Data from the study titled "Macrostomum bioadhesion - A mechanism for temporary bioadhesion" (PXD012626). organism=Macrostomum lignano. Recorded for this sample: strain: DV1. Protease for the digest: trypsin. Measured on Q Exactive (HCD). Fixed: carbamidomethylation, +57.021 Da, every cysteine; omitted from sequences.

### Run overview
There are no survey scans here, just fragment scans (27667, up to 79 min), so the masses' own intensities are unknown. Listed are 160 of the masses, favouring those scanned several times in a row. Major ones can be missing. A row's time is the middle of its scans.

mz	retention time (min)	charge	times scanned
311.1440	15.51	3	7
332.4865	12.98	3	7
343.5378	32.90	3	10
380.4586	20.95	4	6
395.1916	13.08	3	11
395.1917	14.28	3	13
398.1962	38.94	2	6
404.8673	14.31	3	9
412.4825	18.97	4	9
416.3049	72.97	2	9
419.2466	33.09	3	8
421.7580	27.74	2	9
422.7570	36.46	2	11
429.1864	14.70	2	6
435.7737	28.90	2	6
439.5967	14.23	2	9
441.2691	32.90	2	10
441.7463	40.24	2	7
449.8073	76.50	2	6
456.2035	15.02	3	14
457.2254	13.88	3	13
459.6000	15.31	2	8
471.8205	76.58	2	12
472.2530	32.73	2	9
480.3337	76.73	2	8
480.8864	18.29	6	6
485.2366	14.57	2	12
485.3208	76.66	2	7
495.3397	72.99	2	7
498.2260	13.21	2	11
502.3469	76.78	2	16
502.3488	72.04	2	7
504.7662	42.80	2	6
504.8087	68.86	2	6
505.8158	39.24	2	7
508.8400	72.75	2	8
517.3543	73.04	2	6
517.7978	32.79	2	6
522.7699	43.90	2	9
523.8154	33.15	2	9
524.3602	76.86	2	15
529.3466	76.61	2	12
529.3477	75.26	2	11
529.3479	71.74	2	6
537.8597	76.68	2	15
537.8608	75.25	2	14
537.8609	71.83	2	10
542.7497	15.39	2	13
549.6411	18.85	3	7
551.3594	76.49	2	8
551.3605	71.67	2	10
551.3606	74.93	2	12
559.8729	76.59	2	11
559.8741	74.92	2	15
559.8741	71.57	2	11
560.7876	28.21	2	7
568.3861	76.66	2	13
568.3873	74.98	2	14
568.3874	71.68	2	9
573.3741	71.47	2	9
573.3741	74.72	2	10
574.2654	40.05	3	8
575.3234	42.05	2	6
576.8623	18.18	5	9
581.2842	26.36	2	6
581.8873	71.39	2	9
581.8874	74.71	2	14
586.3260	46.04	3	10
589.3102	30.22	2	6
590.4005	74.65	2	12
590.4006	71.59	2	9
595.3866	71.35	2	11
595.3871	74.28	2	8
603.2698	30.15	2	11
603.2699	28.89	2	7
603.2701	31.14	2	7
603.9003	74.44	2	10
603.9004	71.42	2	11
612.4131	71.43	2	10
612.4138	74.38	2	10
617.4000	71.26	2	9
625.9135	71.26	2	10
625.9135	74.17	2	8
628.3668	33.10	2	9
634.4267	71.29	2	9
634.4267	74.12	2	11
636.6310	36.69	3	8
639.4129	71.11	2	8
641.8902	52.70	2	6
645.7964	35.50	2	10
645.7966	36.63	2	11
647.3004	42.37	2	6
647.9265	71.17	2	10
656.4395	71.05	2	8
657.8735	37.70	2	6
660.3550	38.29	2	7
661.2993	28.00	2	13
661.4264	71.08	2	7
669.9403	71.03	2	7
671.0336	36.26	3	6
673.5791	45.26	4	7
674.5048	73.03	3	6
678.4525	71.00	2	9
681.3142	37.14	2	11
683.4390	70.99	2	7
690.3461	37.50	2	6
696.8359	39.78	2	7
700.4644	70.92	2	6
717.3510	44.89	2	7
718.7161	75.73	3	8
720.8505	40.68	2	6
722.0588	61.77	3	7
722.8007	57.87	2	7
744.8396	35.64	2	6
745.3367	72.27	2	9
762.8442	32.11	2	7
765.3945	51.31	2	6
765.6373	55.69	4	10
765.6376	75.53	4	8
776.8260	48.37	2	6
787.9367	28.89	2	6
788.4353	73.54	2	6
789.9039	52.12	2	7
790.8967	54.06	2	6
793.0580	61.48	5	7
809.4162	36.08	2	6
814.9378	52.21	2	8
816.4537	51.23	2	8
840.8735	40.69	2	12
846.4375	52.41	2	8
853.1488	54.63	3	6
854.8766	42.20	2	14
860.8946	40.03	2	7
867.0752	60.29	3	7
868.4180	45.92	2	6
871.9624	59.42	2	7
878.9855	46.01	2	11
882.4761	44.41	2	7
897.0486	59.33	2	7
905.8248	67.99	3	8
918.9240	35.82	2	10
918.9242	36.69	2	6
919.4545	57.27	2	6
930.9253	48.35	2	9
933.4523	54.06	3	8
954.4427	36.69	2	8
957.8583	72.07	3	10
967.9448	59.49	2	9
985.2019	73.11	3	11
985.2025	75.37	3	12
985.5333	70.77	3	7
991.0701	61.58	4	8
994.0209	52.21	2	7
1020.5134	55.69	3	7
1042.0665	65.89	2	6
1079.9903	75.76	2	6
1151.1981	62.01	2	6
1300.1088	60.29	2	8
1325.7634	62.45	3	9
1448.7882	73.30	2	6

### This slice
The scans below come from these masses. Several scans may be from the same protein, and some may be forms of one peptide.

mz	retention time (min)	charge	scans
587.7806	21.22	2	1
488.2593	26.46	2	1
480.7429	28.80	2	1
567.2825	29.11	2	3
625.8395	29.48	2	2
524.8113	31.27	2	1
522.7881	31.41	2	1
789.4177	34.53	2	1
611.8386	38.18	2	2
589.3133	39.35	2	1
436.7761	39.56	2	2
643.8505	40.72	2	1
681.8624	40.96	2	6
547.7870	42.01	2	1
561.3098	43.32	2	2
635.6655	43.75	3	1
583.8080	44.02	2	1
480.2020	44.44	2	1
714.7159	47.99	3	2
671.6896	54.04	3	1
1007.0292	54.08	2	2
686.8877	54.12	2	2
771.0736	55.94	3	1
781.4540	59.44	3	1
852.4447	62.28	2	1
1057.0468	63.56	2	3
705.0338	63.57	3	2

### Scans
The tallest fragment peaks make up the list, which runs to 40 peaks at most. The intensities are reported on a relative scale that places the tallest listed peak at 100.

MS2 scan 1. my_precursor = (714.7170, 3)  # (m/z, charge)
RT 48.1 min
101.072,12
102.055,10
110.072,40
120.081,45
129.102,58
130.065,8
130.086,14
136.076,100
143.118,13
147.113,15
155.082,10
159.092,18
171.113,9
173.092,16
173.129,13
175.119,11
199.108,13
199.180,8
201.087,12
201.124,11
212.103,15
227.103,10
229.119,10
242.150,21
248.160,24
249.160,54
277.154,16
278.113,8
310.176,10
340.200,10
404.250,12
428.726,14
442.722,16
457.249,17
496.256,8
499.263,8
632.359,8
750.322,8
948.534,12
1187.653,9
Matches: {"KSFQQQHLVQ[+0.9840]WVLDGVTK": "80%"}
Ion assignments:
101.072,12 imm(Q)
102.055,10 ?
110.072,40 imm(H)
120.081,45 imm(F)
129.102,58 y1-H2O
130.065,8 ?
130.086,14 y1-NH3
136.076,100 ?
143.118,13 ?
147.113,15 y1
155.082,10 ?
159.092,18 imm(W)
171.113,9 ?
173.092,16 ?
173.129,13 ?
175.119,11 ?
199.108,13 b2-NH3
199.180,8 ?
201.087,12 ?
201.124,11 ?
212.103,15 ?
227.103,10 ?
229.119,10 ?
242.150,21 ?
248.160,24 y2
249.160,54 ?
277.154,16 ?
278.113,8 ?
310.176,10 ?
340.200,10 ?
404.250,12 y4
428.726,14 ?
442.722,16 b7²⁺
457.249,17 ?
496.256,8 ?
499.263,8 b8²⁺
632.359,8 y6
750.322,8 ?
948.534,12 ?
1187.653,9 ?

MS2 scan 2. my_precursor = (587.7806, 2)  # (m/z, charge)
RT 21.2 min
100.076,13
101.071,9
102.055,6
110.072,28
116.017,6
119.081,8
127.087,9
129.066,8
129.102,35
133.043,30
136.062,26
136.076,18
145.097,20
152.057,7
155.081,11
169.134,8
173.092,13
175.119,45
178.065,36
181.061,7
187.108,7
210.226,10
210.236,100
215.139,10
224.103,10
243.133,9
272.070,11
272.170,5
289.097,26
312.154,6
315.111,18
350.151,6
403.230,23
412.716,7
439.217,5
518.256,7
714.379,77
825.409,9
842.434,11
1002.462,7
Matches: {"ATCQPVDVER": "99%"}
Ion assignments:
100.076,13 ?
101.071,9 imm(Q)
102.055,6 imm(E)
110.072,28 ?
116.017,6 ?
119.081,8 ?
127.087,9 ?
129.066,8 ?
129.102,35 ?
133.043,30 imm(C(cam))
136.062,26 ?
136.076,18 ?
145.097,20 a2
152.057,7 ?
155.081,11 b2-H2O
169.134,8 ?
173.092,13 b2
175.119,45 y1
178.065,36 ?
181.061,7 ?
187.108,7 ?
210.226,10 ?
210.236,100 ?
215.139,10 ?
224.103,10 ?
243.133,9 ?
272.070,11 ?
272.170,5 ?
289.097,26 ?
312.154,6 internal PVD
315.111,18 b3-H2O
350.151,6 ?
403.230,23 y3
412.716,7 y7-H2O²⁺
439.217,5 ?
518.256,7 y4
714.379,77 y6
825.409,9 y7-NH3
842.434,11 y7
1002.462,7 y8

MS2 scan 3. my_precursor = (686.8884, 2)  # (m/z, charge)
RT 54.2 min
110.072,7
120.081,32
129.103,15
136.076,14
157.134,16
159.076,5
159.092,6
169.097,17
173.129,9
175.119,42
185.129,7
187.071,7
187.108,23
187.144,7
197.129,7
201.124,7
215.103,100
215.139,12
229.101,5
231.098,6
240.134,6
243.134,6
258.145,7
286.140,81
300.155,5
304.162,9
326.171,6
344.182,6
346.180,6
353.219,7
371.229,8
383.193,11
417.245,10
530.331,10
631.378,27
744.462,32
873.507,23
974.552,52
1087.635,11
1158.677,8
Matches: {"VDALTELTLLER": "99%"}
Ion assignments:
110.072,7 ?
120.081,32 ?
129.103,15 ?
136.076,14 ?
157.134,16 internal AL-CO
159.076,5 internal DA-CO
159.092,6 ?
169.097,17 ?
173.129,9 ?
175.119,42 y1
185.129,7 internal AL
187.071,7 internal DA
187.108,23 a2
187.144,7 internal LT-CO
197.129,7 internal LT-H2O
201.124,7 ?
215.103,100 b2
215.139,12 internal LT
229.101,5 ?
231.098,6 internal TE
240.134,6 ?
243.134,6 internal EL
258.145,7 a3
286.140,81 b3
300.155,5 internal DAL
304.162,9 y2
326.171,6 internal LTE-H2O
344.182,6 internal LTE
346.180,6 ?
353.219,7 ?
371.229,8 ?
383.193,11 ?
417.245,10 y3
530.331,10 y4
631.378,27 y5
744.462,32 y6
873.507,23 y7
974.552,52 y8
1087.635,11 y9
1158.677,8 y10

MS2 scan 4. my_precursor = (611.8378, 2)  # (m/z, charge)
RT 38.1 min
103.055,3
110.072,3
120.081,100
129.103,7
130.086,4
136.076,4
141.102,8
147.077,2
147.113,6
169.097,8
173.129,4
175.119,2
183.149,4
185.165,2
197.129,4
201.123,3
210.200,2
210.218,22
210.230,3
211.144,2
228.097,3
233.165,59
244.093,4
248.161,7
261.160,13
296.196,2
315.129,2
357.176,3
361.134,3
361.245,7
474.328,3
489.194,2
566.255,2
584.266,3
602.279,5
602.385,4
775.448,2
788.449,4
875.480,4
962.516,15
Matches: {"FLSSADQLLTK": "99%"}
Ion assignments:
103.055,3 ?
110.072,3 ?
120.081,100 imm(F)
129.103,7 y1-H2O
130.086,4 y1-NH3
136.076,4 ?
141.102,8 ?
147.077,2 ?
147.113,6 y1
169.097,8 ?
173.129,4 internal LS-CO
175.119,2 ?
183.149,4 ?
185.165,2 ?
197.129,4 ?
201.123,3 internal LS
210.200,2 ?
210.218,22 ?
210.230,3 ?
211.144,2 ?
228.097,3 ?
233.165,59 a2
244.093,4 internal DQ
248.161,7 y2
261.160,13 b2
296.196,2 ?
315.129,2 internal ADQ
357.176,3 internal DQL
361.134,3 internal SSAD
361.245,7 y3
474.328,3 y4
489.194,2 ?
566.255,2 ?
584.266,3 ?
602.279,5 ?
602.385,4 y5
775.448,2 ?
788.449,4 y7
875.480,4 y8
962.516,15 y9

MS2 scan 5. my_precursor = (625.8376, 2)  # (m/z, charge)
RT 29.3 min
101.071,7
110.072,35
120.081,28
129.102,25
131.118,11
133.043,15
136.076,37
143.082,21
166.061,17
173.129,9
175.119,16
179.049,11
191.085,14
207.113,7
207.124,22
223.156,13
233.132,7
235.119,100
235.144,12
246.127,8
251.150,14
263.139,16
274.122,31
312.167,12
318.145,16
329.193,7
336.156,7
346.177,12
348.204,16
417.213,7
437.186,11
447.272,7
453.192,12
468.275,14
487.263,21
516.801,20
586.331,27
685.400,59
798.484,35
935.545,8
Matches: {"SMPHIVVGTPGR": "99%"}
Ion assignments:
101.071,7 ?
110.072,35 imm(H)
120.081,28 ?
129.102,25 ?
131.118,11 ?
133.043,15 ?
136.076,37 ?
143.082,21 ?
166.061,17 ?
173.129,9 ?
175.119,16 y1
179.049,11 ?
191.085,14 a2
207.113,7 ?
207.124,22 ?
223.156,13 ?
233.132,7 ?
235.119,100 ?
235.144,12 ?
246.127,8 ?
251.150,14 ?
263.139,16 ?
274.122,31 ?
312.167,12 y3-NH3
318.145,16 ?
329.193,7 y3
336.156,7 ?
346.177,12 ?
348.204,16 internal PHI
417.213,7 ?
437.186,11 ?
447.272,7 internal PHIV
453.192,12 b4
468.275,14 y9²⁺
487.263,21 y5
516.801,20 y10²⁺
586.331,27 y6
685.400,59 y7
798.484,35 y8
935.545,8 y9

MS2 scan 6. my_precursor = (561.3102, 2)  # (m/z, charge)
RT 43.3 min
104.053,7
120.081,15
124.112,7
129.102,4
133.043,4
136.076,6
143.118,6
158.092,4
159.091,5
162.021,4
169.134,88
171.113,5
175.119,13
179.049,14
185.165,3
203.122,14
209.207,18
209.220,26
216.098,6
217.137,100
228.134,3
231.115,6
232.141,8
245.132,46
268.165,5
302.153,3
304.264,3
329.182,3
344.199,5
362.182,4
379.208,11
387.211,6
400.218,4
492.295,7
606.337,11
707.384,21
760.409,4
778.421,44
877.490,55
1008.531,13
Matches: {"IMVATNLFGR": "99%"}
Ion assignments:
104.053,7 imm(M)
120.081,15 imm(F)
124.112,7 ?
129.102,4 ?
133.043,4 ?
136.076,6 ?
143.118,6 internal VA-CO
158.092,4 y1-NH3
159.091,5 ?
162.021,4 ?
169.134,88 ?
171.113,5 internal VA
175.119,13 y1
179.049,14 ?
185.165,3 ?
203.122,14 internal MV-CO
209.207,18 ?
209.220,26 ?
216.098,6 internal TN
217.137,100 a2
228.134,3 internal NL
231.115,6 internal MV
232.141,8 y2
245.132,46 b2
268.165,5 ?
302.153,3 internal MVA
304.264,3 ?
329.182,3 internal TNL
344.199,5 b3
362.182,4 y3-NH3
379.208,11 y3
387.211,6 ?
400.218,4 internal ATNL
492.295,7 y4
606.337,11 y5
707.384,21 y6
760.409,4 y7-H2O
778.421,44 y7
877.490,55 y8
1008.531,13 y9

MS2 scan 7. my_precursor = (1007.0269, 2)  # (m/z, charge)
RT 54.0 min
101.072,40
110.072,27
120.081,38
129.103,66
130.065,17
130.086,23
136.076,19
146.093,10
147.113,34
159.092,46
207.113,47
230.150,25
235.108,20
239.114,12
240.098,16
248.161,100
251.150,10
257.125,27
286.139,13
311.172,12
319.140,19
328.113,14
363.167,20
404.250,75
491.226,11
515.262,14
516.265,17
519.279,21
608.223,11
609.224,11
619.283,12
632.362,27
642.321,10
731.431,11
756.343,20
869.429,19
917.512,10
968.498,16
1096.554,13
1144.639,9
Matches: {"SFQQQHLVQWVLDGVTK": "99%"}
Ion assignments:
101.072,40 imm(Q)
110.072,27 imm(H)
120.081,38 imm(F)
129.103,66 y1-H2O
130.065,17 ?
130.086,23 y1-NH3
136.076,19 ?
146.093,10 ?
147.113,34 y1
159.092,46 imm(W)
207.113,47 a2
230.150,25 y2-H2O
235.108,20 b2
239.114,12 ?
240.098,16 ?
248.161,100 y2
251.150,10 internal HL
257.125,27 internal QQ
286.139,13 internal LDG
311.172,12 ?
319.140,19 ?
328.113,14 ?
363.167,20 b3
404.250,75 y4
491.226,11 b4
515.262,14 ?
516.265,17 ?
519.279,21 y5
608.223,11 ?
609.224,11 ?
619.283,12 b5
632.362,27 y6
642.321,10 ?
731.431,11 y7
756.343,20 b6
869.429,19 b7
917.512,10 y8
968.498,16 b8
1096.554,13 b9
1144.639,9 y10

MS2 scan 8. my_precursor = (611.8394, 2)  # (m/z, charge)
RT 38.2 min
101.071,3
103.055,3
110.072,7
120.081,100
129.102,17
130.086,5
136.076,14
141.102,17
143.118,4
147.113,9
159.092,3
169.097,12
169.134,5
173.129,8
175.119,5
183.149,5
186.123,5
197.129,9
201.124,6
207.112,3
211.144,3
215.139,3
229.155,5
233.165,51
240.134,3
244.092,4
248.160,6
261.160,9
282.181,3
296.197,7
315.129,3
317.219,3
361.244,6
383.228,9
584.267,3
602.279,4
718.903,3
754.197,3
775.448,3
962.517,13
Same precursor as scan 4 and at about the same time. The peaks in common include scan 4's b2, y1, y2, y3 and y9.
Matches: {"FLSSADQLLTK": "90%"}
Ion assignments:
101.071,3 imm(Q)
103.055,3 ?
110.072,7 ?
120.081,100 imm(F)
129.102,17 y1-H2O
130.086,5 y1-NH3
136.076,14 ?
141.102,17 ?
143.118,4 ?
147.113,9 y1
159.092,3 ?
169.097,12 ?
169.134,5 ?
173.129,8 internal LS-CO
175.119,5 ?
183.149,5 ?
186.123,5 ?
197.129,9 internal LT-H2O
201.124,6 internal LS
207.112,3 ?
211.144,3 ?
215.139,3 internal LT
229.155,5 ?
233.165,51 a2
240.134,3 ?
244.092,4 internal DQ
248.160,6 y2
261.160,9 b2
282.181,3 ?
296.197,7 ?
315.129,3 internal ADQ
317.219,3 ?
361.244,6 y3
383.228,9 ?
584.267,3 ?
602.279,4 ?
718.903,3 ?
754.197,3 ?
775.448,3 ?
962.517,13 y9

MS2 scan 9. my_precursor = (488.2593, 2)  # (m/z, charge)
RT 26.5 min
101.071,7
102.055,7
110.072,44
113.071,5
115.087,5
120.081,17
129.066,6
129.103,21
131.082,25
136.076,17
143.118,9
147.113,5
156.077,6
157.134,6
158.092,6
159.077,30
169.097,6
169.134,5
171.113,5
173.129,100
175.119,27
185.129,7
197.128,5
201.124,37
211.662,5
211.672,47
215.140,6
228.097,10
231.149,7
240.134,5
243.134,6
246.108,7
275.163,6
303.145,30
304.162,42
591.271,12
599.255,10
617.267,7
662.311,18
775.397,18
Matches: {"SLLATADER": "99%"}
Ion assignments:
101.071,7 ?
102.055,7 imm(E)
110.072,44 ?
113.071,5 ?
115.087,5 ?
120.081,17 ?
129.066,6 ?
129.103,21 ?
131.082,25 ?
136.076,17 ?
143.118,9 ?
147.113,5 ?
156.077,6 ?
157.134,6 internal LA-CO
158.092,6 y1-NH3
159.077,30 ?
169.097,6 ?
169.134,5 ?
171.113,5 ?
173.129,100 a2
175.119,27 y1
185.129,7 internal LA
197.128,5 ?
201.124,37 b2
211.662,5 ?
211.672,47 ?
215.140,6 ?
228.097,10 ?
231.149,7 ?
240.134,5 ?
243.134,6 ?
246.108,7 ?
275.163,6 ?
303.145,30 ?
304.162,42 y2
591.271,12 y5
599.255,10 ?
617.267,7 ?
662.311,18 y6
775.397,18 y7

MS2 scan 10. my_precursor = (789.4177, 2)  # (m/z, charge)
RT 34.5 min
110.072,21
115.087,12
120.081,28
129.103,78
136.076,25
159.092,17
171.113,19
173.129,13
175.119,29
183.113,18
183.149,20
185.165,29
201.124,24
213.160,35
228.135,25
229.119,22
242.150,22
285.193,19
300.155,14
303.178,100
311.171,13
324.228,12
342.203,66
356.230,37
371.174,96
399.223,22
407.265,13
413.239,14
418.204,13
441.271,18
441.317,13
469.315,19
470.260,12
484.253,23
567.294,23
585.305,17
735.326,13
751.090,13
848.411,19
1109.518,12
Matches: {"KGVAINFITTDDQR": "99%"}
Ion assignments:
110.072,21 ?
115.087,12 ?
120.081,28 imm(F)
129.103,78 ?
136.076,25 ?
159.092,17 ?
171.113,19 ?
173.129,13 ?
175.119,29 y1
183.113,18 ?
183.149,20 ?
185.165,29 ?
201.124,24 ?
213.160,35 ?
228.135,25 internal GVA
229.119,22 ?
242.150,22 ?
285.193,19 b3
300.155,14 ?
303.178,100 y2
311.171,13 ?
324.228,12 ?
342.203,66 ?
356.230,37 b4
371.174,96 ?
399.223,22 ?
407.265,13 ?
413.239,14 ?
418.204,13 y3
441.271,18 ?
441.317,13 a5
469.315,19 b5
470.260,12 ?
484.253,23 ?
567.294,23 ?
585.305,17 ?
735.326,13 y6
751.090,13 ?
848.411,19 y7
1109.518,12 y9

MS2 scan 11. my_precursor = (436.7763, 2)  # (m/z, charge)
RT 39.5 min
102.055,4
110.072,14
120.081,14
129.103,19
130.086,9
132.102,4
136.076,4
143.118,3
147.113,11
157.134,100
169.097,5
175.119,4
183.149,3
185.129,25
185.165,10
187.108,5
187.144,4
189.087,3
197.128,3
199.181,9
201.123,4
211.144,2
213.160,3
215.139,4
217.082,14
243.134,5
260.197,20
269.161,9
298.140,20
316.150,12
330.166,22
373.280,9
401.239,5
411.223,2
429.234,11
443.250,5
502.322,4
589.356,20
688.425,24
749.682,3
Matches: {"ALVSELLK": "99%"}
Ion assignments:
102.055,4 imm(E)
110.072,14 ?
120.081,14 ?
129.103,19 y1-H2O
130.086,9 y1-NH3
132.102,4 ?
136.076,4 ?
143.118,3 ?
147.113,11 y1
157.134,100 a2
169.097,5 internal VS-H2O
175.119,4 ?
183.149,3 ?
185.129,25 b2
185.165,10 internal LV-CO
187.108,5 internal VS
187.144,4 ?
189.087,3 internal SE-CO
197.128,3 ?
199.181,9 ?
201.123,4 ?
211.144,2 ?
213.160,3 internal LV
215.139,4 internal EL-CO
217.082,14 internal SE
243.134,5 internal EL
260.197,20 y2
269.161,9 ?
298.140,20 internal VSE-H2O
316.150,12 internal VSE
330.166,22 internal SEL
373.280,9 y3
401.239,5 ?
411.223,2 ?
429.234,11 internal LVSE
443.250,5 internal SELL
502.322,4 y4
589.356,20 y5
688.425,24 y6
749.682,3 ?

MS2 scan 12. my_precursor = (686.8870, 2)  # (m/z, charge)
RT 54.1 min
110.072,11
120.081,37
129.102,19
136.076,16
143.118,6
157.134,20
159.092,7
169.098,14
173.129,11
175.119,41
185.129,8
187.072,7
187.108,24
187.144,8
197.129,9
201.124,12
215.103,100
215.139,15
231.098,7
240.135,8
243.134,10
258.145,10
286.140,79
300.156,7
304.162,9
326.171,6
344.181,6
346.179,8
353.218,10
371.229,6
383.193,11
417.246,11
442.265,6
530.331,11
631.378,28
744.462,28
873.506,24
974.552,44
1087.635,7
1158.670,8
The same precursor as scan 3 and at about the same time. The peaks in common include that scan's y3, y4, y5, y6, y7, y8, y9 and y10.
Matches: {"VDALTELTLLER": "99%"}
Ion assignments:
110.072,11 ?
120.081,37 ?
129.102,19 ?
136.076,16 ?
143.118,6 ?
157.134,20 internal AL-CO
159.092,7 ?
169.098,14 ?
173.129,11 ?
175.119,41 y1
185.129,8 internal AL
187.072,7 internal DA
187.108,24 a2
187.144,8 internal LT-CO
197.129,9 internal LT-H2O
201.124,12 ?
215.103,100 b2
215.139,15 internal LT
231.098,7 internal TE
240.135,8 ?
243.134,10 internal EL
258.145,10 a3
286.140,79 b3
300.156,7 internal DAL
304.162,9 y2
326.171,6 internal LTE-H2O
344.181,6 internal LTE
346.179,8 ?
353.218,10 ?
371.229,6 ?
383.193,11 ?
417.246,11 y3
442.265,6 ?
530.331,11 y4
631.378,28 y5
744.462,28 y6
873.506,24 y7
974.552,44 y8
1087.635,7 y9
1158.670,8 y10

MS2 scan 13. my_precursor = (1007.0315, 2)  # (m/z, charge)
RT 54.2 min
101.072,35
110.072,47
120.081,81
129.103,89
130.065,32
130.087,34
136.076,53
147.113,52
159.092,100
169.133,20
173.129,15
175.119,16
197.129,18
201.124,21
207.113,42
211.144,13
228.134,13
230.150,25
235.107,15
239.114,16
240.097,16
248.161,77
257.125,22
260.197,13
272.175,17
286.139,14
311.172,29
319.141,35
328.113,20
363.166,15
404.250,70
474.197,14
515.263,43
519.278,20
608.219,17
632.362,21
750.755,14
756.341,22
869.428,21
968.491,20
Same precursor as scan 7 and at about the same time. Recurring here: that scan's b6, b7, b8, y1, y2, y4, y5 and y6.
Matches: {"SFQQQHLVQWVLDGVTK": "99%"}
Ion assignments:
101.072,35 imm(Q)
110.072,47 imm(H)
120.081,81 imm(F)
129.103,89 y1-H2O
130.065,32 ?
130.087,34 y1-NH3
136.076,53 ?
147.113,52 y1
159.092,100 imm(W)
169.133,20 ?
173.129,15 internal VT-CO
175.119,16 ?
197.129,18 ?
201.124,21 internal VT
207.113,42 a2
211.144,13 ?
228.134,13 internal VQ
230.150,25 y2-H2O
235.107,15 b2
239.114,16 ?
240.097,16 ?
248.161,77 y2
257.125,22 internal QQ
260.197,13 ?
272.175,17 ?
286.139,14 internal LDG
311.172,29 ?
319.141,35 ?
328.113,20 ?
363.166,15 b3
404.250,70 y4
474.197,14 b4-NH3
515.263,43 ?
519.278,20 y5
608.219,17 ?
632.362,21 y6
750.755,14 ?
756.341,22 b6
869.428,21 b7
968.491,20 b8

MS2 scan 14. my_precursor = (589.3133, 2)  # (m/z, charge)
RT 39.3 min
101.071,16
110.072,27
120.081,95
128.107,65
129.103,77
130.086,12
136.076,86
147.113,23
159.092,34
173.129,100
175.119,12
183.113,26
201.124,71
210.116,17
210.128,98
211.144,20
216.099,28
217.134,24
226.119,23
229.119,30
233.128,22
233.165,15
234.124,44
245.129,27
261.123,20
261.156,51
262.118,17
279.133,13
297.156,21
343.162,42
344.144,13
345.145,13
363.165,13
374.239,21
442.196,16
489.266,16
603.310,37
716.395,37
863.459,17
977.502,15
Matches: {"VTNFLNDLNK": "99%"}
Ion assignments:
101.071,16 ?
110.072,27 ?
120.081,95 imm(F)
128.107,65 ?
129.103,77 y1-H2O
130.086,12 y1-NH3
136.076,86 ?
147.113,23 y1
159.092,34 ?
173.129,100 a2
175.119,12 ?
183.113,26 b2-H2O
201.124,71 b2
210.116,17 ?
210.128,98 ?
211.144,20 ?
216.099,28 internal TN
217.134,24 ?
226.119,23 ?
229.119,30 internal DL
233.128,22 ?
233.165,15 ?
234.124,44 internal NF-CO
245.129,27 ?
261.123,20 ?
261.156,51 y2
262.118,17 internal NF
279.133,13 ?
297.156,21 b3-H2O
343.162,42 internal LND
344.144,13 ?
345.145,13 ?
363.165,13 internal TNF
374.239,21 y3
442.196,16 ?
489.266,16 y4
603.310,37 y5
716.395,37 y6
863.459,17 y7
977.502,15 y8

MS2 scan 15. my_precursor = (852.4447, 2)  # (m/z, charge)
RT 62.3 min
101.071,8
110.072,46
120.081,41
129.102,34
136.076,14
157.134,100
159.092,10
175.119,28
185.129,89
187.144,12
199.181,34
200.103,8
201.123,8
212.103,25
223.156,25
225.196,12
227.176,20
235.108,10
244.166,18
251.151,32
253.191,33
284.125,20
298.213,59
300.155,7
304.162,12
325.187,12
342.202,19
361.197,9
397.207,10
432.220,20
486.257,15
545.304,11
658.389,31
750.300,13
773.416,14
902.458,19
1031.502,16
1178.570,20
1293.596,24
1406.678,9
Matches: {"ALLLDFEEDLLQER": "99%"}
Ion assignments:
101.071,8 imm(Q)
110.072,46 ?
120.081,41 imm(F)
129.102,34 ?
136.076,14 ?
157.134,100 a2
159.092,10 ?
175.119,28 y1
185.129,89 b2
187.144,12 ?
199.181,34 internal LL-CO
200.103,8 ?
201.123,8 ?
212.103,25 ?
223.156,25 ?
225.196,12 ?
227.176,20 internal LL
235.108,10 ?
244.166,18 ?
251.151,32 ?
253.191,33 ?
284.125,20 ?
298.213,59 b3
300.155,7 ?
304.162,12 y2
325.187,12 ?
342.202,19 internal LLD
361.197,9 ?
397.207,10 ?
432.220,20 y3
486.257,15 ?
545.304,11 y4
658.389,31 y5
750.300,13 ?
773.416,14 y6
902.458,19 y7
1031.502,16 y8
1178.570,20 y9
1293.596,24 y10
1406.678,9 y11

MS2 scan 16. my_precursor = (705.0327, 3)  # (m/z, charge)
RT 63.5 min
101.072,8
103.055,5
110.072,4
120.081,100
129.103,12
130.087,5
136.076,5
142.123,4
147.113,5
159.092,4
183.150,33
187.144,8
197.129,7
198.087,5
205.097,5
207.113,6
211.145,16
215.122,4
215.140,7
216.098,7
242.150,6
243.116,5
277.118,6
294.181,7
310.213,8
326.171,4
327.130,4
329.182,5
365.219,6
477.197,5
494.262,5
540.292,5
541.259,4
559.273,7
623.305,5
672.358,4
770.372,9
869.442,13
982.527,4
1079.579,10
Matches: {"LTESQLQSFPIVFEEAFK": "99%"}
Ion assignments:
101.072,8 imm(Q)
103.055,5 ?
110.072,4 ?
120.081,100 imm(F)
129.103,12 y1-H2O
130.087,5 y1-NH3
136.076,5 ?
142.123,4 ?
147.113,5 y1
159.092,4 ?
183.150,33 internal PI-CO
187.144,8 a2
197.129,7 b2-H2O
198.087,5 internal SQ-H2O
205.097,5 ?
207.113,6 ?
211.145,16 internal PI
215.122,4 ?
215.140,7 b2
216.098,7 internal SQ
242.150,6 internal QL
243.116,5 ?
277.118,6 internal FE
294.181,7 y2
310.213,8 internal PIV
326.171,4 b3-H2O
327.130,4 ?
329.182,5 internal SQL
365.219,6 y3
477.197,5 internal FEEA
494.262,5 y4
540.292,5 y9²⁺
541.259,4 b5-H2O
559.273,7 b5
623.305,5 y5
672.358,4 b6
770.372,9 y6
869.442,13 y7
982.527,4 y8
1079.579,10 y9

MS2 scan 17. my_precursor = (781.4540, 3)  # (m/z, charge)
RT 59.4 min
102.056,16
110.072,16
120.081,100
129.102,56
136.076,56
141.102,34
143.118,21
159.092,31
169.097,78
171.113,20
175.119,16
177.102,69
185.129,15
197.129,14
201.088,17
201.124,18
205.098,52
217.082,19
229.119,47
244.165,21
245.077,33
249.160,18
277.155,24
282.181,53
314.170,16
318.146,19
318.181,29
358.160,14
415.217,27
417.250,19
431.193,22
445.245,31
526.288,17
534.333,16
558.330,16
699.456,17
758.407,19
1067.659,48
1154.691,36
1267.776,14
Matches: {"GFLPAIYLAEISPATVTVRVPK": "90%"}
Ion assignments:
102.056,16 imm(E)
110.072,16 ?
120.081,100 imm(F)
129.102,56 y1-H2O
136.076,56 imm(Y)
141.102,34 ?
143.118,21 ?
159.092,31 ?
169.097,78 ?
171.113,20 ?
175.119,16 ?
177.102,69 a2
185.129,15 ?
197.129,14 ?
201.088,17 ?
201.124,18 ?
205.098,52 b2
217.082,19 ?
229.119,47 ?
244.165,21 y2
245.077,33 ?
249.160,18 ?
277.155,24 ?
282.181,53 internal LPA
314.170,16 internal LAE
318.146,19 ?
318.181,29 b3
358.160,14 ?
415.217,27 ?
417.250,19 ?
431.193,22 ?
445.245,31 internal PAIY
526.288,17 ?
534.333,16 y10²⁺
558.330,16 internal PAIYL
699.456,17 y6
758.407,19 ?
1067.659,48 y10
1154.691,36 y11
1267.776,14 y12

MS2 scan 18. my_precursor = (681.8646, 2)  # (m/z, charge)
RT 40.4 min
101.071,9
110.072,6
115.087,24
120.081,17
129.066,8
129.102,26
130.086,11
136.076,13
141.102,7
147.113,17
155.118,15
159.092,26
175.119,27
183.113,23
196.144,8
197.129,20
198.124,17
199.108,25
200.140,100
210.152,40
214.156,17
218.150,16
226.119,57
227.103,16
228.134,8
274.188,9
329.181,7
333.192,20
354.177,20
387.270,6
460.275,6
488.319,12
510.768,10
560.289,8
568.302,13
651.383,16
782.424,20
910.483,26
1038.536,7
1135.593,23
Matches: {"NLPQQMYTIVR": "99%"}
Ion assignments:
101.071,9 imm(Q)
110.072,6 ?
115.087,24 ?
120.081,17 ?
129.066,8 ?
129.102,26 ?
130.086,11 ?
136.076,13 imm(Y)
141.102,7 ?
147.113,17 ?
155.118,15 ?
159.092,26 ?
175.119,27 y1
183.113,23 ?
196.144,8 ?
197.129,20 ?
198.124,17 ?
199.108,25 ?
200.140,100 a2
210.152,40 ?
214.156,17 ?
218.150,16 ?
226.119,57 ?
227.103,16 ?
228.134,8 b2
274.188,9 y2
329.181,7 ?
333.192,20 ?
354.177,20 internal PQQ
387.270,6 y3
460.275,6 ?
488.319,12 y4
510.768,10 y8-H2O²⁺
560.289,8 ?
568.302,13 y9²⁺
651.383,16 y5
782.424,20 y6
910.483,26 y7
1038.536,7 y8
1135.593,23 y9

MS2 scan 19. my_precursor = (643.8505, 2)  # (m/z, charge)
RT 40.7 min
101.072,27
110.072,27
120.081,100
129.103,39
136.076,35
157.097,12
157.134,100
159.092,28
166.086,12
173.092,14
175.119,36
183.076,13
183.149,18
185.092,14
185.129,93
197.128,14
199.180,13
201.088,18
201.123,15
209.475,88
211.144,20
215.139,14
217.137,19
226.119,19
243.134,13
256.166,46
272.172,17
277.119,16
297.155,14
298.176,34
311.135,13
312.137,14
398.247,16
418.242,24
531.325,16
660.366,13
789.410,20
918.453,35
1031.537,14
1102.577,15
Matches: {"LAALEEELGSVR": "99%"}
Ion assignments:
101.072,27 ?
110.072,27 ?
120.081,100 ?
129.103,39 ?
136.076,35 ?
157.097,12 ?
157.134,100 a2
159.092,28 ?
166.086,12 ?
173.092,14 ?
175.119,36 y1
183.076,13 ?
183.149,18 ?
185.092,14 ?
185.129,93 b2
197.128,14 ?
199.180,13 ?
201.088,18 ?
201.123,15 ?
209.475,88 ?
211.144,20 ?
215.139,14 ?
217.137,19 ?
226.119,19 ?
243.134,13 ?
256.166,46 b3
272.172,17 ?
277.119,16 ?
297.155,14 ?
298.176,34 ?
311.135,13 ?
312.137,14 ?
398.247,16 ?
418.242,24 y4
531.325,16 y5
660.366,13 y6
789.410,20 y7
918.453,35 y8
1031.537,14 y9
1102.577,15 y10

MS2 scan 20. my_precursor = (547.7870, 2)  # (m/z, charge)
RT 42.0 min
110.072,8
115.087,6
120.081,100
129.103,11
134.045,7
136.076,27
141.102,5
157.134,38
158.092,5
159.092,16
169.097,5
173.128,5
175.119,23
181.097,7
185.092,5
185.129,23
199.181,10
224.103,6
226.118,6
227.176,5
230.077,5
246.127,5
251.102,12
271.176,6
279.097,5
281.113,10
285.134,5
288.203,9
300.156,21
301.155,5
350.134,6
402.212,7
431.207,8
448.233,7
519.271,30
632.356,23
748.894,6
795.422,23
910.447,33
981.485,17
Matches: {"LADYLACLR": "99%"}
Ion assignments:
110.072,8 ?
115.087,6 ?
120.081,100 ?
129.103,11 ?
134.045,7 ?
136.076,27 imm(Y)
141.102,5 ?
157.134,38 a2
158.092,5 y1-NH3
159.092,16 ?
169.097,5 ?
173.128,5 ?
175.119,23 y1
181.097,7 ?
185.092,5 ?
185.129,23 b2
199.181,10 ?
224.103,6 ?
226.118,6 ?
227.176,5 ?
230.077,5 ?
246.127,5 ?
251.102,12 internal DY-CO
271.176,6 y2-NH3
279.097,5 internal DY
281.113,10 ?
285.134,5 ?
288.203,9 y2
300.156,21 b3
301.155,5 ?
350.134,6 internal ADY
402.212,7 ?
431.207,8 y3-NH3
448.233,7 y3
519.271,30 y4
632.356,23 y5
748.894,6 ?
795.422,23 y6
910.447,33 y7
981.485,17 y8

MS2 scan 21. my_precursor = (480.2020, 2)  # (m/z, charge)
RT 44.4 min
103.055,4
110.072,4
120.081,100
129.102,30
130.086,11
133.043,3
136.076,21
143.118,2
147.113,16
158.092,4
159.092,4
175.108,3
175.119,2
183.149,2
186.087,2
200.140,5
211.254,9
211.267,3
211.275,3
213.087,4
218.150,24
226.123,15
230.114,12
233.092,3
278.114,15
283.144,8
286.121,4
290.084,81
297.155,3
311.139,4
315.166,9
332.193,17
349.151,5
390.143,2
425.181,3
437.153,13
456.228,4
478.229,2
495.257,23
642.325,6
Matches: unidentified

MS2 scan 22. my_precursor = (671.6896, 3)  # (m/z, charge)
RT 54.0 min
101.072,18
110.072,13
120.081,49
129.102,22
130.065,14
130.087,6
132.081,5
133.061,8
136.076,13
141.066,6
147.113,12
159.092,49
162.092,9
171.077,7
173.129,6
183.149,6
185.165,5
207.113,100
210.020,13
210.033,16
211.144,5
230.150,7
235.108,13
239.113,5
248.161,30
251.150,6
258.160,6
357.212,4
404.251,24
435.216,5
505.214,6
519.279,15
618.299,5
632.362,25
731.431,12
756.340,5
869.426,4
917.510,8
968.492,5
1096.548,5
Same neutral mass as scan 13, at another charge and at about the same time. The peaks in common include that scan's b6, b7, b8, y1, y2, y4, y5 and y6.
Matches: {"SFQQQHLVQWVLDGVTK": "99%"}
Ion assignments:
101.072,18 imm(Q)
110.072,13 imm(H)
120.081,49 imm(F)
129.102,22 y1-H2O
130.065,14 ?
130.087,6 y1-NH3
132.081,5 ?
133.061,8 ?
136.076,13 ?
141.066,6 ?
147.113,12 y1
159.092,49 imm(W)
162.092,9 ?
171.077,7 ?
173.129,6 ?
183.149,6 ?
185.165,5 ?
207.113,100 a2
210.020,13 ?
210.033,16 ?
211.144,5 ?
230.150,7 y2-H2O
235.108,13 b2
239.113,5 ?
248.161,30 y2
251.150,6 internal HL
258.160,6 ?
357.212,4 y7-H2O²⁺
404.251,24 y4
435.216,5 b7²⁺
505.214,6 ?
519.279,15 y5
618.299,5 ?
632.362,25 y6
731.431,12 y7
756.340,5 b6
869.426,4 b7
917.510,8 y8
968.492,5 b8
1096.548,5 b9

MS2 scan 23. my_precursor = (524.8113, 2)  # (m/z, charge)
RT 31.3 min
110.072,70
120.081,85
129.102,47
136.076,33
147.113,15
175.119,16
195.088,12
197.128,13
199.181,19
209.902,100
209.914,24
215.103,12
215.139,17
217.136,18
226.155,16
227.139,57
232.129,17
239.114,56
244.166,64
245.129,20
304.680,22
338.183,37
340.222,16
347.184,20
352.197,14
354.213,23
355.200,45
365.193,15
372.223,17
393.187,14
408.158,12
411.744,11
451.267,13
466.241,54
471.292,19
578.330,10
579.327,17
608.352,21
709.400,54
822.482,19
Matches: {"[+42.0106]-ALITHVQPK": "99%"}
Ion assignments:
110.072,70 imm(H)
120.081,85 ?
129.102,47 y1-H2O
136.076,33 ?
147.113,15 y1
175.119,16 ?
195.088,12 ?
197.128,13 ?
199.181,19 ?
209.902,100 ?
209.914,24 ?
215.103,12 ?
215.139,17 ?
217.136,18 ?
226.155,16 y2-H2O
227.139,57 b2
232.129,17 ?
239.114,56 ?
244.166,64 y2
245.129,20 ?
304.680,22 y5²⁺
338.183,37 internal THV
340.222,16 b3
347.184,20 ?
352.197,14 internal ITH
354.213,23 y3-H2O
355.200,45 y6²⁺
365.193,15 internal HVQ
372.223,17 y3
393.187,14 ?
408.158,12 ?
411.744,11 y7²⁺
451.267,13 internal ITHV
466.241,54 internal THVQ
471.292,19 y4
578.330,10 b5
579.327,17 ?
608.352,21 y5
709.400,54 y6
822.482,19 y7

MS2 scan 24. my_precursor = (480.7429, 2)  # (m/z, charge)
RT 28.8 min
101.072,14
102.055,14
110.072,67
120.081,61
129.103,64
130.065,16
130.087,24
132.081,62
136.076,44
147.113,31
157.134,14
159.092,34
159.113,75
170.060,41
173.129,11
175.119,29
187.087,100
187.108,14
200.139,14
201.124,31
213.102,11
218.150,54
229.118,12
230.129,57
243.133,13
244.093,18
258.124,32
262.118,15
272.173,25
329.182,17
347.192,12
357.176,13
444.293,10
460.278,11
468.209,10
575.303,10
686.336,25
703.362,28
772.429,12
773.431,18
Matches: {"AWQDLEAK": "99%"}
Ion assignments:
101.072,14 imm(Q)
102.055,14 imm(E)
110.072,67 ?
120.081,61 ?
129.103,64 y1-H2O
130.065,16 ?
130.087,24 y1-NH3
132.081,62 ?
136.076,44 ?
147.113,31 y1
157.134,14 ?
159.092,34 imm(W)
159.113,75 ?
170.060,41 ?
173.129,11 ?
175.119,29 ?
187.087,100 ?
187.108,14 ?
200.139,14 y2-H2O
201.124,31 y2-NH3
213.102,11 ?
218.150,54 y2
229.118,12 ?
230.129,57 a2
243.133,13 ?
244.093,18 ?
258.124,32 b2
262.118,15 ?
272.173,25 ?
329.182,17 y3-H2O
347.192,12 y3
357.176,13 internal QDL
444.293,10 ?
460.278,11 y4
468.209,10 ?
575.303,10 y5
686.336,25 y6-NH3
703.362,28 y6
772.429,12 ?
773.431,18 ?

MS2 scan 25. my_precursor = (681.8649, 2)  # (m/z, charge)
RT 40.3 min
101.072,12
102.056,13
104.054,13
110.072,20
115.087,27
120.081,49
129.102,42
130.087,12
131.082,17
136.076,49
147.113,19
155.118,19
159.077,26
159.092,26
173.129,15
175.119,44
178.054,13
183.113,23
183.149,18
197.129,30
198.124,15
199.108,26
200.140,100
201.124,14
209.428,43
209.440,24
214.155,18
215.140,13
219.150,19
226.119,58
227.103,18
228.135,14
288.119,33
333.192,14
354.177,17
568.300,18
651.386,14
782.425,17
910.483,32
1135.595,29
The same precursor as scan 18 and at about the same time. Recurring here: that scan's b2, y1, y5, y6, y7, y9 and y9²⁺.
Matches: {"NLPQQMYTIVR": "99%"}
Ion assignments:
101.072,12 imm(Q)
102.056,13 ?
104.054,13 imm(M)
110.072,20 ?
115.087,27 ?
120.081,49 ?
129.102,42 ?
130.087,12 ?
131.082,17 ?
136.076,49 imm(Y)
147.113,19 ?
155.118,19 ?
159.077,26 ?
159.092,26 ?
173.129,15 ?
175.119,44 y1
178.054,13 ?
183.113,23 ?
183.149,18 ?
197.129,30 ?
198.124,15 ?
199.108,26 ?
200.140,100 a2
201.124,14 ?
209.428,43 ?
209.440,24 ?
214.155,18 ?
215.140,13 ?
219.150,19 ?
226.119,58 ?
227.103,18 ?
228.135,14 b2
288.119,33 ?
333.192,14 ?
354.177,17 internal PQQ
568.300,18 y9²⁺
651.386,14 y5
782.425,17 y6
910.483,32 y7
1135.595,29 y9

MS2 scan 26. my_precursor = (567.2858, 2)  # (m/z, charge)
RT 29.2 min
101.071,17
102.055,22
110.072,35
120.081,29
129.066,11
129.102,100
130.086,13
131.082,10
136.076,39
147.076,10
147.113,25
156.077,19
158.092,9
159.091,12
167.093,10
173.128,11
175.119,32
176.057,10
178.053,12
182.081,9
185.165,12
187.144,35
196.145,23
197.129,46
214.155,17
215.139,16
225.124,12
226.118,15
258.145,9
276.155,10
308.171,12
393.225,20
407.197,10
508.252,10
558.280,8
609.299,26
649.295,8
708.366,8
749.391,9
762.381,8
Matches: {"QLELNQMEK as its M+1 isotope": "99%"}
Ion assignments:
101.071,17 a1
102.055,22 imm(E)
110.072,35 ?
120.081,29 ?
129.066,11 ?
129.102,100 y1-H2O
130.086,13 y1-NH3
131.082,10 ?
136.076,39 ?
147.076,10 ?
147.113,25 y1
156.077,19 ?
158.092,9 ?
159.091,12 ?
167.093,10 ?
173.128,11 ?
175.119,32 ?
176.057,10 ?
178.053,12 ?
182.081,9 ?
185.165,12 ?
187.144,35 ?
196.145,23 ?
197.129,46 ?
214.155,17 a2
215.139,16 ?
225.124,12 b2-NH3
226.118,15 ?
258.145,9 y2-H2O
276.155,10 y2
308.171,12 ?
393.225,20 ?
407.197,10 y3
508.252,10 ?
558.280,8 p-NH3²⁺
609.299,26 ?
649.295,8 y5
708.366,8 b6-H2O
749.391,9 ?
762.381,8 y6

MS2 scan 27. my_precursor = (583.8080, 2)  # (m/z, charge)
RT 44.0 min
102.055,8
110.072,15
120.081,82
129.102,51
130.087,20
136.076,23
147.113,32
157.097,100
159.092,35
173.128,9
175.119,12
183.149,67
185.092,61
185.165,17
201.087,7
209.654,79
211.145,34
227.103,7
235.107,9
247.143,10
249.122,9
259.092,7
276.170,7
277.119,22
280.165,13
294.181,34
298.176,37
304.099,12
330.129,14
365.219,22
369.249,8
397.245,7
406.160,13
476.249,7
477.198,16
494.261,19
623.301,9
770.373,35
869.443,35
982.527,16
Matches: {"SPIVFEEAFK": "99%"}
Ion assignments:
102.055,8 imm(E)
110.072,15 ?
120.081,82 imm(F)
129.102,51 y1-H2O
130.087,20 y1-NH3
136.076,23 ?
147.113,32 y1
157.097,100 a2
159.092,35 ?
173.128,9 ?
175.119,12 ?
183.149,67 internal PI-CO
185.092,61 b2
185.165,17 ?
201.087,7 internal EA
209.654,79 ?
211.145,34 internal PI
227.103,7 ?
235.107,9 ?
247.143,10 internal VF
249.122,9 internal FE-CO
259.092,7 internal EE
276.170,7 y2-H2O
277.119,22 internal FE
280.165,13 b3-H2O
294.181,34 y2
298.176,37 b3
304.099,12 ?
330.129,14 internal EEA
365.219,22 y3
369.249,8 a4
397.245,7 b4
406.160,13 internal FEE
476.249,7 y4-H2O
477.198,16 internal FEEA
494.261,19 y4
623.301,9 y5
770.373,35 y6
869.443,35 y7
982.527,16 y8

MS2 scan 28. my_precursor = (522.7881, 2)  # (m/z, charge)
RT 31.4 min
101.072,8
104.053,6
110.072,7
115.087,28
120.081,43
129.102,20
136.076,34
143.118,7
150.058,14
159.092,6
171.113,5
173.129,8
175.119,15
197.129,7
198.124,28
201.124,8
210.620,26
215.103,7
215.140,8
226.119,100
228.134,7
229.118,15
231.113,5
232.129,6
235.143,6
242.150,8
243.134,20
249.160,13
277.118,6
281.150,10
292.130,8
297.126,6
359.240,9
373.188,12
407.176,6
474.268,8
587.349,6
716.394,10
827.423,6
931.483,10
Matches: {"LSQELDALR": "90%"}
Ion assignments:
101.072,8 imm(Q)
104.053,6 ?
110.072,7 ?
115.087,28 ?
120.081,43 ?
129.102,20 ?
136.076,34 ?
143.118,7 ?
150.058,14 ?
159.092,6 ?
171.113,5 ?
173.129,8 a2
175.119,15 y1
197.129,7 ?
198.124,28 ?
201.124,8 b2
210.620,26 ?
215.103,7 ?
215.140,8 ?
226.119,100 ?
228.134,7 ?
229.118,15 ?
231.113,5 ?
232.129,6 ?
235.143,6 ?
242.150,8 ?
243.134,20 ?
249.160,13 ?
277.118,6 ?
281.150,10 ?
292.130,8 ?
297.126,6 ?
359.240,9 y3
373.188,12 ?
407.176,6 ?
474.268,8 y4
587.349,6 y5
716.394,10 y6
827.423,6 y7-NH3
931.483,10 y8

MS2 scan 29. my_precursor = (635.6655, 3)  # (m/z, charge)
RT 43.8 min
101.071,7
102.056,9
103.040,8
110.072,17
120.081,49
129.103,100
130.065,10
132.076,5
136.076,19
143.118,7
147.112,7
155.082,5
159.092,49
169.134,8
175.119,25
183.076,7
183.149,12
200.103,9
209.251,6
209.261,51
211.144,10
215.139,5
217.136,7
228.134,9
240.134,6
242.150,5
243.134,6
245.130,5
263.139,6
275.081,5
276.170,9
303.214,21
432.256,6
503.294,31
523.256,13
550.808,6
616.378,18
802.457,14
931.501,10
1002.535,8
Matches: {"FKAQADELAEWLAEKR": "99%"}
Ion assignments:
101.071,7 imm(Q)
102.056,9 imm(E)
103.040,8 ?
110.072,17 ?
120.081,49 imm(F)
129.103,100 ?
130.065,10 ?
132.076,5 ?
136.076,19 ?
143.118,7 ?
147.112,7 ?
155.082,5 ?
159.092,49 imm(W)
169.134,8 ?
175.119,25 y1
183.076,7 ?
183.149,12 ?
200.103,9 ?
209.251,6 ?
209.261,51 ?
211.144,10 ?
215.139,5 ?
217.136,7 ?
228.134,9 ?
240.134,6 ?
242.150,5 ?
243.134,6 ?
245.130,5 ?
263.139,6 ?
275.081,5 ?
276.170,9 b2
303.214,21 y2
432.256,6 y3
503.294,31 y4
523.256,13 ?
550.808,6 ?
616.378,18 y5
802.457,14 y6
931.501,10 y7
1002.535,8 y8

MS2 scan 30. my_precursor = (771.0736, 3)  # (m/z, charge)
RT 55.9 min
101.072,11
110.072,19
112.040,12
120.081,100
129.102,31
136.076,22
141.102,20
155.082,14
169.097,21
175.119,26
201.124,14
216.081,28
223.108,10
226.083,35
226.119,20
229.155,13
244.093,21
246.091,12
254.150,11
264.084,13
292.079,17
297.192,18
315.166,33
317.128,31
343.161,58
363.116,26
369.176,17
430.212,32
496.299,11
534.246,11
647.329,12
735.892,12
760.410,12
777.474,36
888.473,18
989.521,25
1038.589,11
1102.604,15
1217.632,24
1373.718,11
Matches: {"CMALSQLLVEQNFPAIAIHR": "90%"}
Ion assignments:
101.072,11 imm(Q)
110.072,19 imm(H)
112.040,12 ?
120.081,100 imm(F)
129.102,31 ?
136.076,22 ?
141.102,20 ?
155.082,14 ?
169.097,21 ?
175.119,26 y1
201.124,14 ?
216.081,28 ?
223.108,10 ?
226.083,35 ?
226.119,20 ?
229.155,13 ?
244.093,21 ?
246.091,12 ?
254.150,11 ?
264.084,13 a2
292.079,17 b2
297.192,18 ?
315.166,33 ?
317.128,31 ?
343.161,58 ?
363.116,26 b3
369.176,17 ?
430.212,32 internal NFPA
496.299,11 y4
534.246,11 ?
647.329,12 ?
735.892,12 ?
760.410,12 ?
777.474,36 y7
888.473,18 ?
989.521,25 ?
1038.589,11 y9
1102.604,15 ?
1217.632,24 ?
1373.718,11 ?

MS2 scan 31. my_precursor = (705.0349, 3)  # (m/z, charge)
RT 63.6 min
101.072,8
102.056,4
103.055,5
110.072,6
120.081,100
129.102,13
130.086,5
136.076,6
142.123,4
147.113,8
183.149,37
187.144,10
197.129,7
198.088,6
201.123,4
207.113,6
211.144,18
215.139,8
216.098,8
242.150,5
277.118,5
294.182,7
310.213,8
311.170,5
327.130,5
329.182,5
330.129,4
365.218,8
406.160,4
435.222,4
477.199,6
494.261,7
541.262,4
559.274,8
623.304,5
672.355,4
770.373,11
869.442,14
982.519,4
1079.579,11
The same precursor as scan 16 and at about the same time. Recurring here: that scan's y2, y3, y4, y5, y6, y7, y8 and y9.
Matches: {"LTESQLQSFPIVFEEAFK": "99%"}
Ion assignments:
101.072,8 imm(Q)
102.056,4 imm(E)
103.055,5 ?
110.072,6 ?
120.081,100 imm(F)
129.102,13 y1-H2O
130.086,5 y1-NH3
136.076,6 ?
142.123,4 ?
147.113,8 y1
183.149,37 internal PI-CO
187.144,10 a2
197.129,7 b2-H2O
198.088,6 internal SQ-H2O
201.123,4 ?
207.113,6 ?
211.144,18 internal PI
215.139,8 b2
216.098,8 internal SQ
242.150,5 internal QL
277.118,5 internal FE
294.182,7 y2
310.213,8 internal PIV
311.170,5 internal SQL-H2O
327.130,5 ?
329.182,5 internal SQL
330.129,4 internal EEA
365.218,8 y3
406.160,4 internal FEE
435.222,4 y7²⁺
477.199,6 internal FEEA
494.261,7 y4
541.262,4 b5-H2O
559.274,8 b5
623.304,5 y5
672.355,4 b6
770.373,11 y6
869.442,14 y7
982.519,4 y8
1079.579,11 y9

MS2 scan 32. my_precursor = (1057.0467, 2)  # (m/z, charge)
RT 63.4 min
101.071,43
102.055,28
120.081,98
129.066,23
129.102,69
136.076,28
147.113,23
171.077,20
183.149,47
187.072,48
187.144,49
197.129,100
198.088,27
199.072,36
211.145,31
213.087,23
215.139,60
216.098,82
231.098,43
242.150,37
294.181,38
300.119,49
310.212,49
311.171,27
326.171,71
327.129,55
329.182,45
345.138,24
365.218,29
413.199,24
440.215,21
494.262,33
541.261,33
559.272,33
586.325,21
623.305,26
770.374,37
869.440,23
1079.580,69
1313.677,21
Same neutral mass as scan 16, in a different charge state and at about the same time. Shared peaks include that scan's y1, y2, y3, y4, y5, y6, y7 and y9.
Matches: {"LTESQLQSFPIVFEEAFK": "99%"}
Ion assignments:
101.071,43 imm(Q)
102.055,28 imm(E)
120.081,98 imm(F)
129.066,23 ?
129.102,69 y1-H2O
136.076,28 ?
147.113,23 y1
171.077,20 ?
183.149,47 internal PI-CO
187.072,48 ?
187.144,49 a2
197.129,100 b2-H2O
198.088,27 internal SQ-H2O
199.072,36 ?
211.145,31 internal PI
213.087,23 internal TE-H2O
215.139,60 b2
216.098,82 internal SQ
231.098,43 internal TE
242.150,37 internal QL
294.181,38 y2
300.119,49 ?
310.212,49 internal PIV
311.171,27 internal SQL-H2O
326.171,71 b3-H2O
327.129,55 internal ESQ-H2O
329.182,45 internal SQL
345.138,24 internal ESQ
365.218,29 y3
413.199,24 b4-H2O
440.215,21 ?
494.262,33 y4
541.261,33 b5-H2O
559.272,33 b5
586.325,21 internal PIVFE
623.305,26 y5
770.374,37 y6
869.440,23 y7
1079.580,69 y9
1313.677,21 y11

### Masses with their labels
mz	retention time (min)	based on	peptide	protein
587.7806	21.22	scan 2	ATCQPVDVER	Spectrin beta chain (A0A267EED9)
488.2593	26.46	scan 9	SLLATADER	Spectrin beta chain (A0A267EED9)
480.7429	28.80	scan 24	AWQDLEAK	Spectrin beta chain (A0A267EED9)
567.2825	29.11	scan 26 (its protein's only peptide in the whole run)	QLELNQMEK as its M+1 isotope	Eukaryotic translation initiation factor 2A (A0A1I8J308) (rests on one peptide)
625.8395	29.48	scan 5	SMPHIVVGTPGR	RNA helicase (A0A1I8G6U9)
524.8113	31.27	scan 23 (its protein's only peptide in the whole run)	[+42.0106]-ALITHVQPK	EF-hand domain-containing protein (A0A1I8G998) (rests on one peptide)
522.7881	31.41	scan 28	LSQELDALR	Spectrin beta chain (A0A267EED9)
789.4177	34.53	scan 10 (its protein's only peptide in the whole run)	KGVAINFITTDDQR	RNA helicase (A0A1I8H9C3) (rests on one peptide)
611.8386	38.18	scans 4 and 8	FLSSADQLLTK	Spectrin beta chain (A0A267EED9)
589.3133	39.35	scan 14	VTNFLNDLNK	Spectrin beta chain (A0A267EED9)
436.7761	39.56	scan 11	ALVSELLK	Spectrin beta chain (A0A267EED9)
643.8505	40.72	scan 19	LAALEEELGSVR	Spectrin beta chain (A0A267EED9)
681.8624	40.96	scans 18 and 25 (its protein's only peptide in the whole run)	NLPQQMYTIVR	Methyltransferase FkbM domain-containing protein (A0A267DI10) (rests on one peptide)
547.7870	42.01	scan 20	LADYLACLR	Spectrin beta chain (A0A267EED9)
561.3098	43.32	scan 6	IMVATNLFGR	RNA helicase (A0A1I8G6U9)
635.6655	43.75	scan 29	FKAQADELAEWLAEKR	Spectrin beta chain (A0A267EED9)
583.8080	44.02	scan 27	SPIVFEEAFK	a variant or close relative of ATP synthase subunit b (A0A1I8IAH4)
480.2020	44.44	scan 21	no label	-
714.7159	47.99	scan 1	KSFQQQHLVQ[+0.9840]WVLDGVTK (uncertain)	ATP synthase subunit b (A0A1I8IAH4), if the peptide is right
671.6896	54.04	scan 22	SFQQQHLVQWVLDGVTK	ATP synthase subunit b (A0A1I8IAH4)
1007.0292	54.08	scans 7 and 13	SFQQQHLVQWVLDGVTK	ATP synthase subunit b (A0A1I8IAH4)
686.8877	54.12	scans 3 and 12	VDALTELTLLER	Spectrin beta chain (A0A267EED9)
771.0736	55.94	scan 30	CMALSQLLVEQNFPAIAIHR	RNA helicase (A0A1I8G6U9)
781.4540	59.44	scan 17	GFLPAIYLAEISPATVTVRVPK	Spectrin beta chain (A0A267EED9)
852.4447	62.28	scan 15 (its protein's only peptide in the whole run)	ALLLDFEEDLLQER	Adenylate kinase (A0A1I8IJP1) (rests on one peptide)
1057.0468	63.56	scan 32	LTESQLQSFPIVFEEAFK	ATP synthase subunit b (A0A1I8IAH4)
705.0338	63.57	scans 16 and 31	LTESQLQSFPIVFEEAFK	ATP synthase subunit b (A0A1I8IAH4)

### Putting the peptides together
- Scans 2, 3, 4, 8, 9, 11, 12, 14, 17, 19, 20, 24, 28 and 29: 12 peptides of Spectrin beta chain (BOX15_Mlig003403g1, A0A267EED9). These scans cover residues 279-288, 398-405, 920-941, 1375-1385, 1438-1447, 1482-1497, 1563-1570, 1840-1851, 2213-2221, 2259-2267, 2952-2960 and 3680-3691 of its 4092 residues.
- Scans 5, 6 and 30: 3 peptides of RNA helicase (A0A1I8G6U9). These scans cover residues 170-181, 306-325 and 346-355 of its 433 residues.
- Scans 7, 13, 16, 22, 27, 31 and 32: 3 peptides of ATP synthase subunit b (A0A1I8IAH4) or of its close relatives. Scan 1 may belong here too.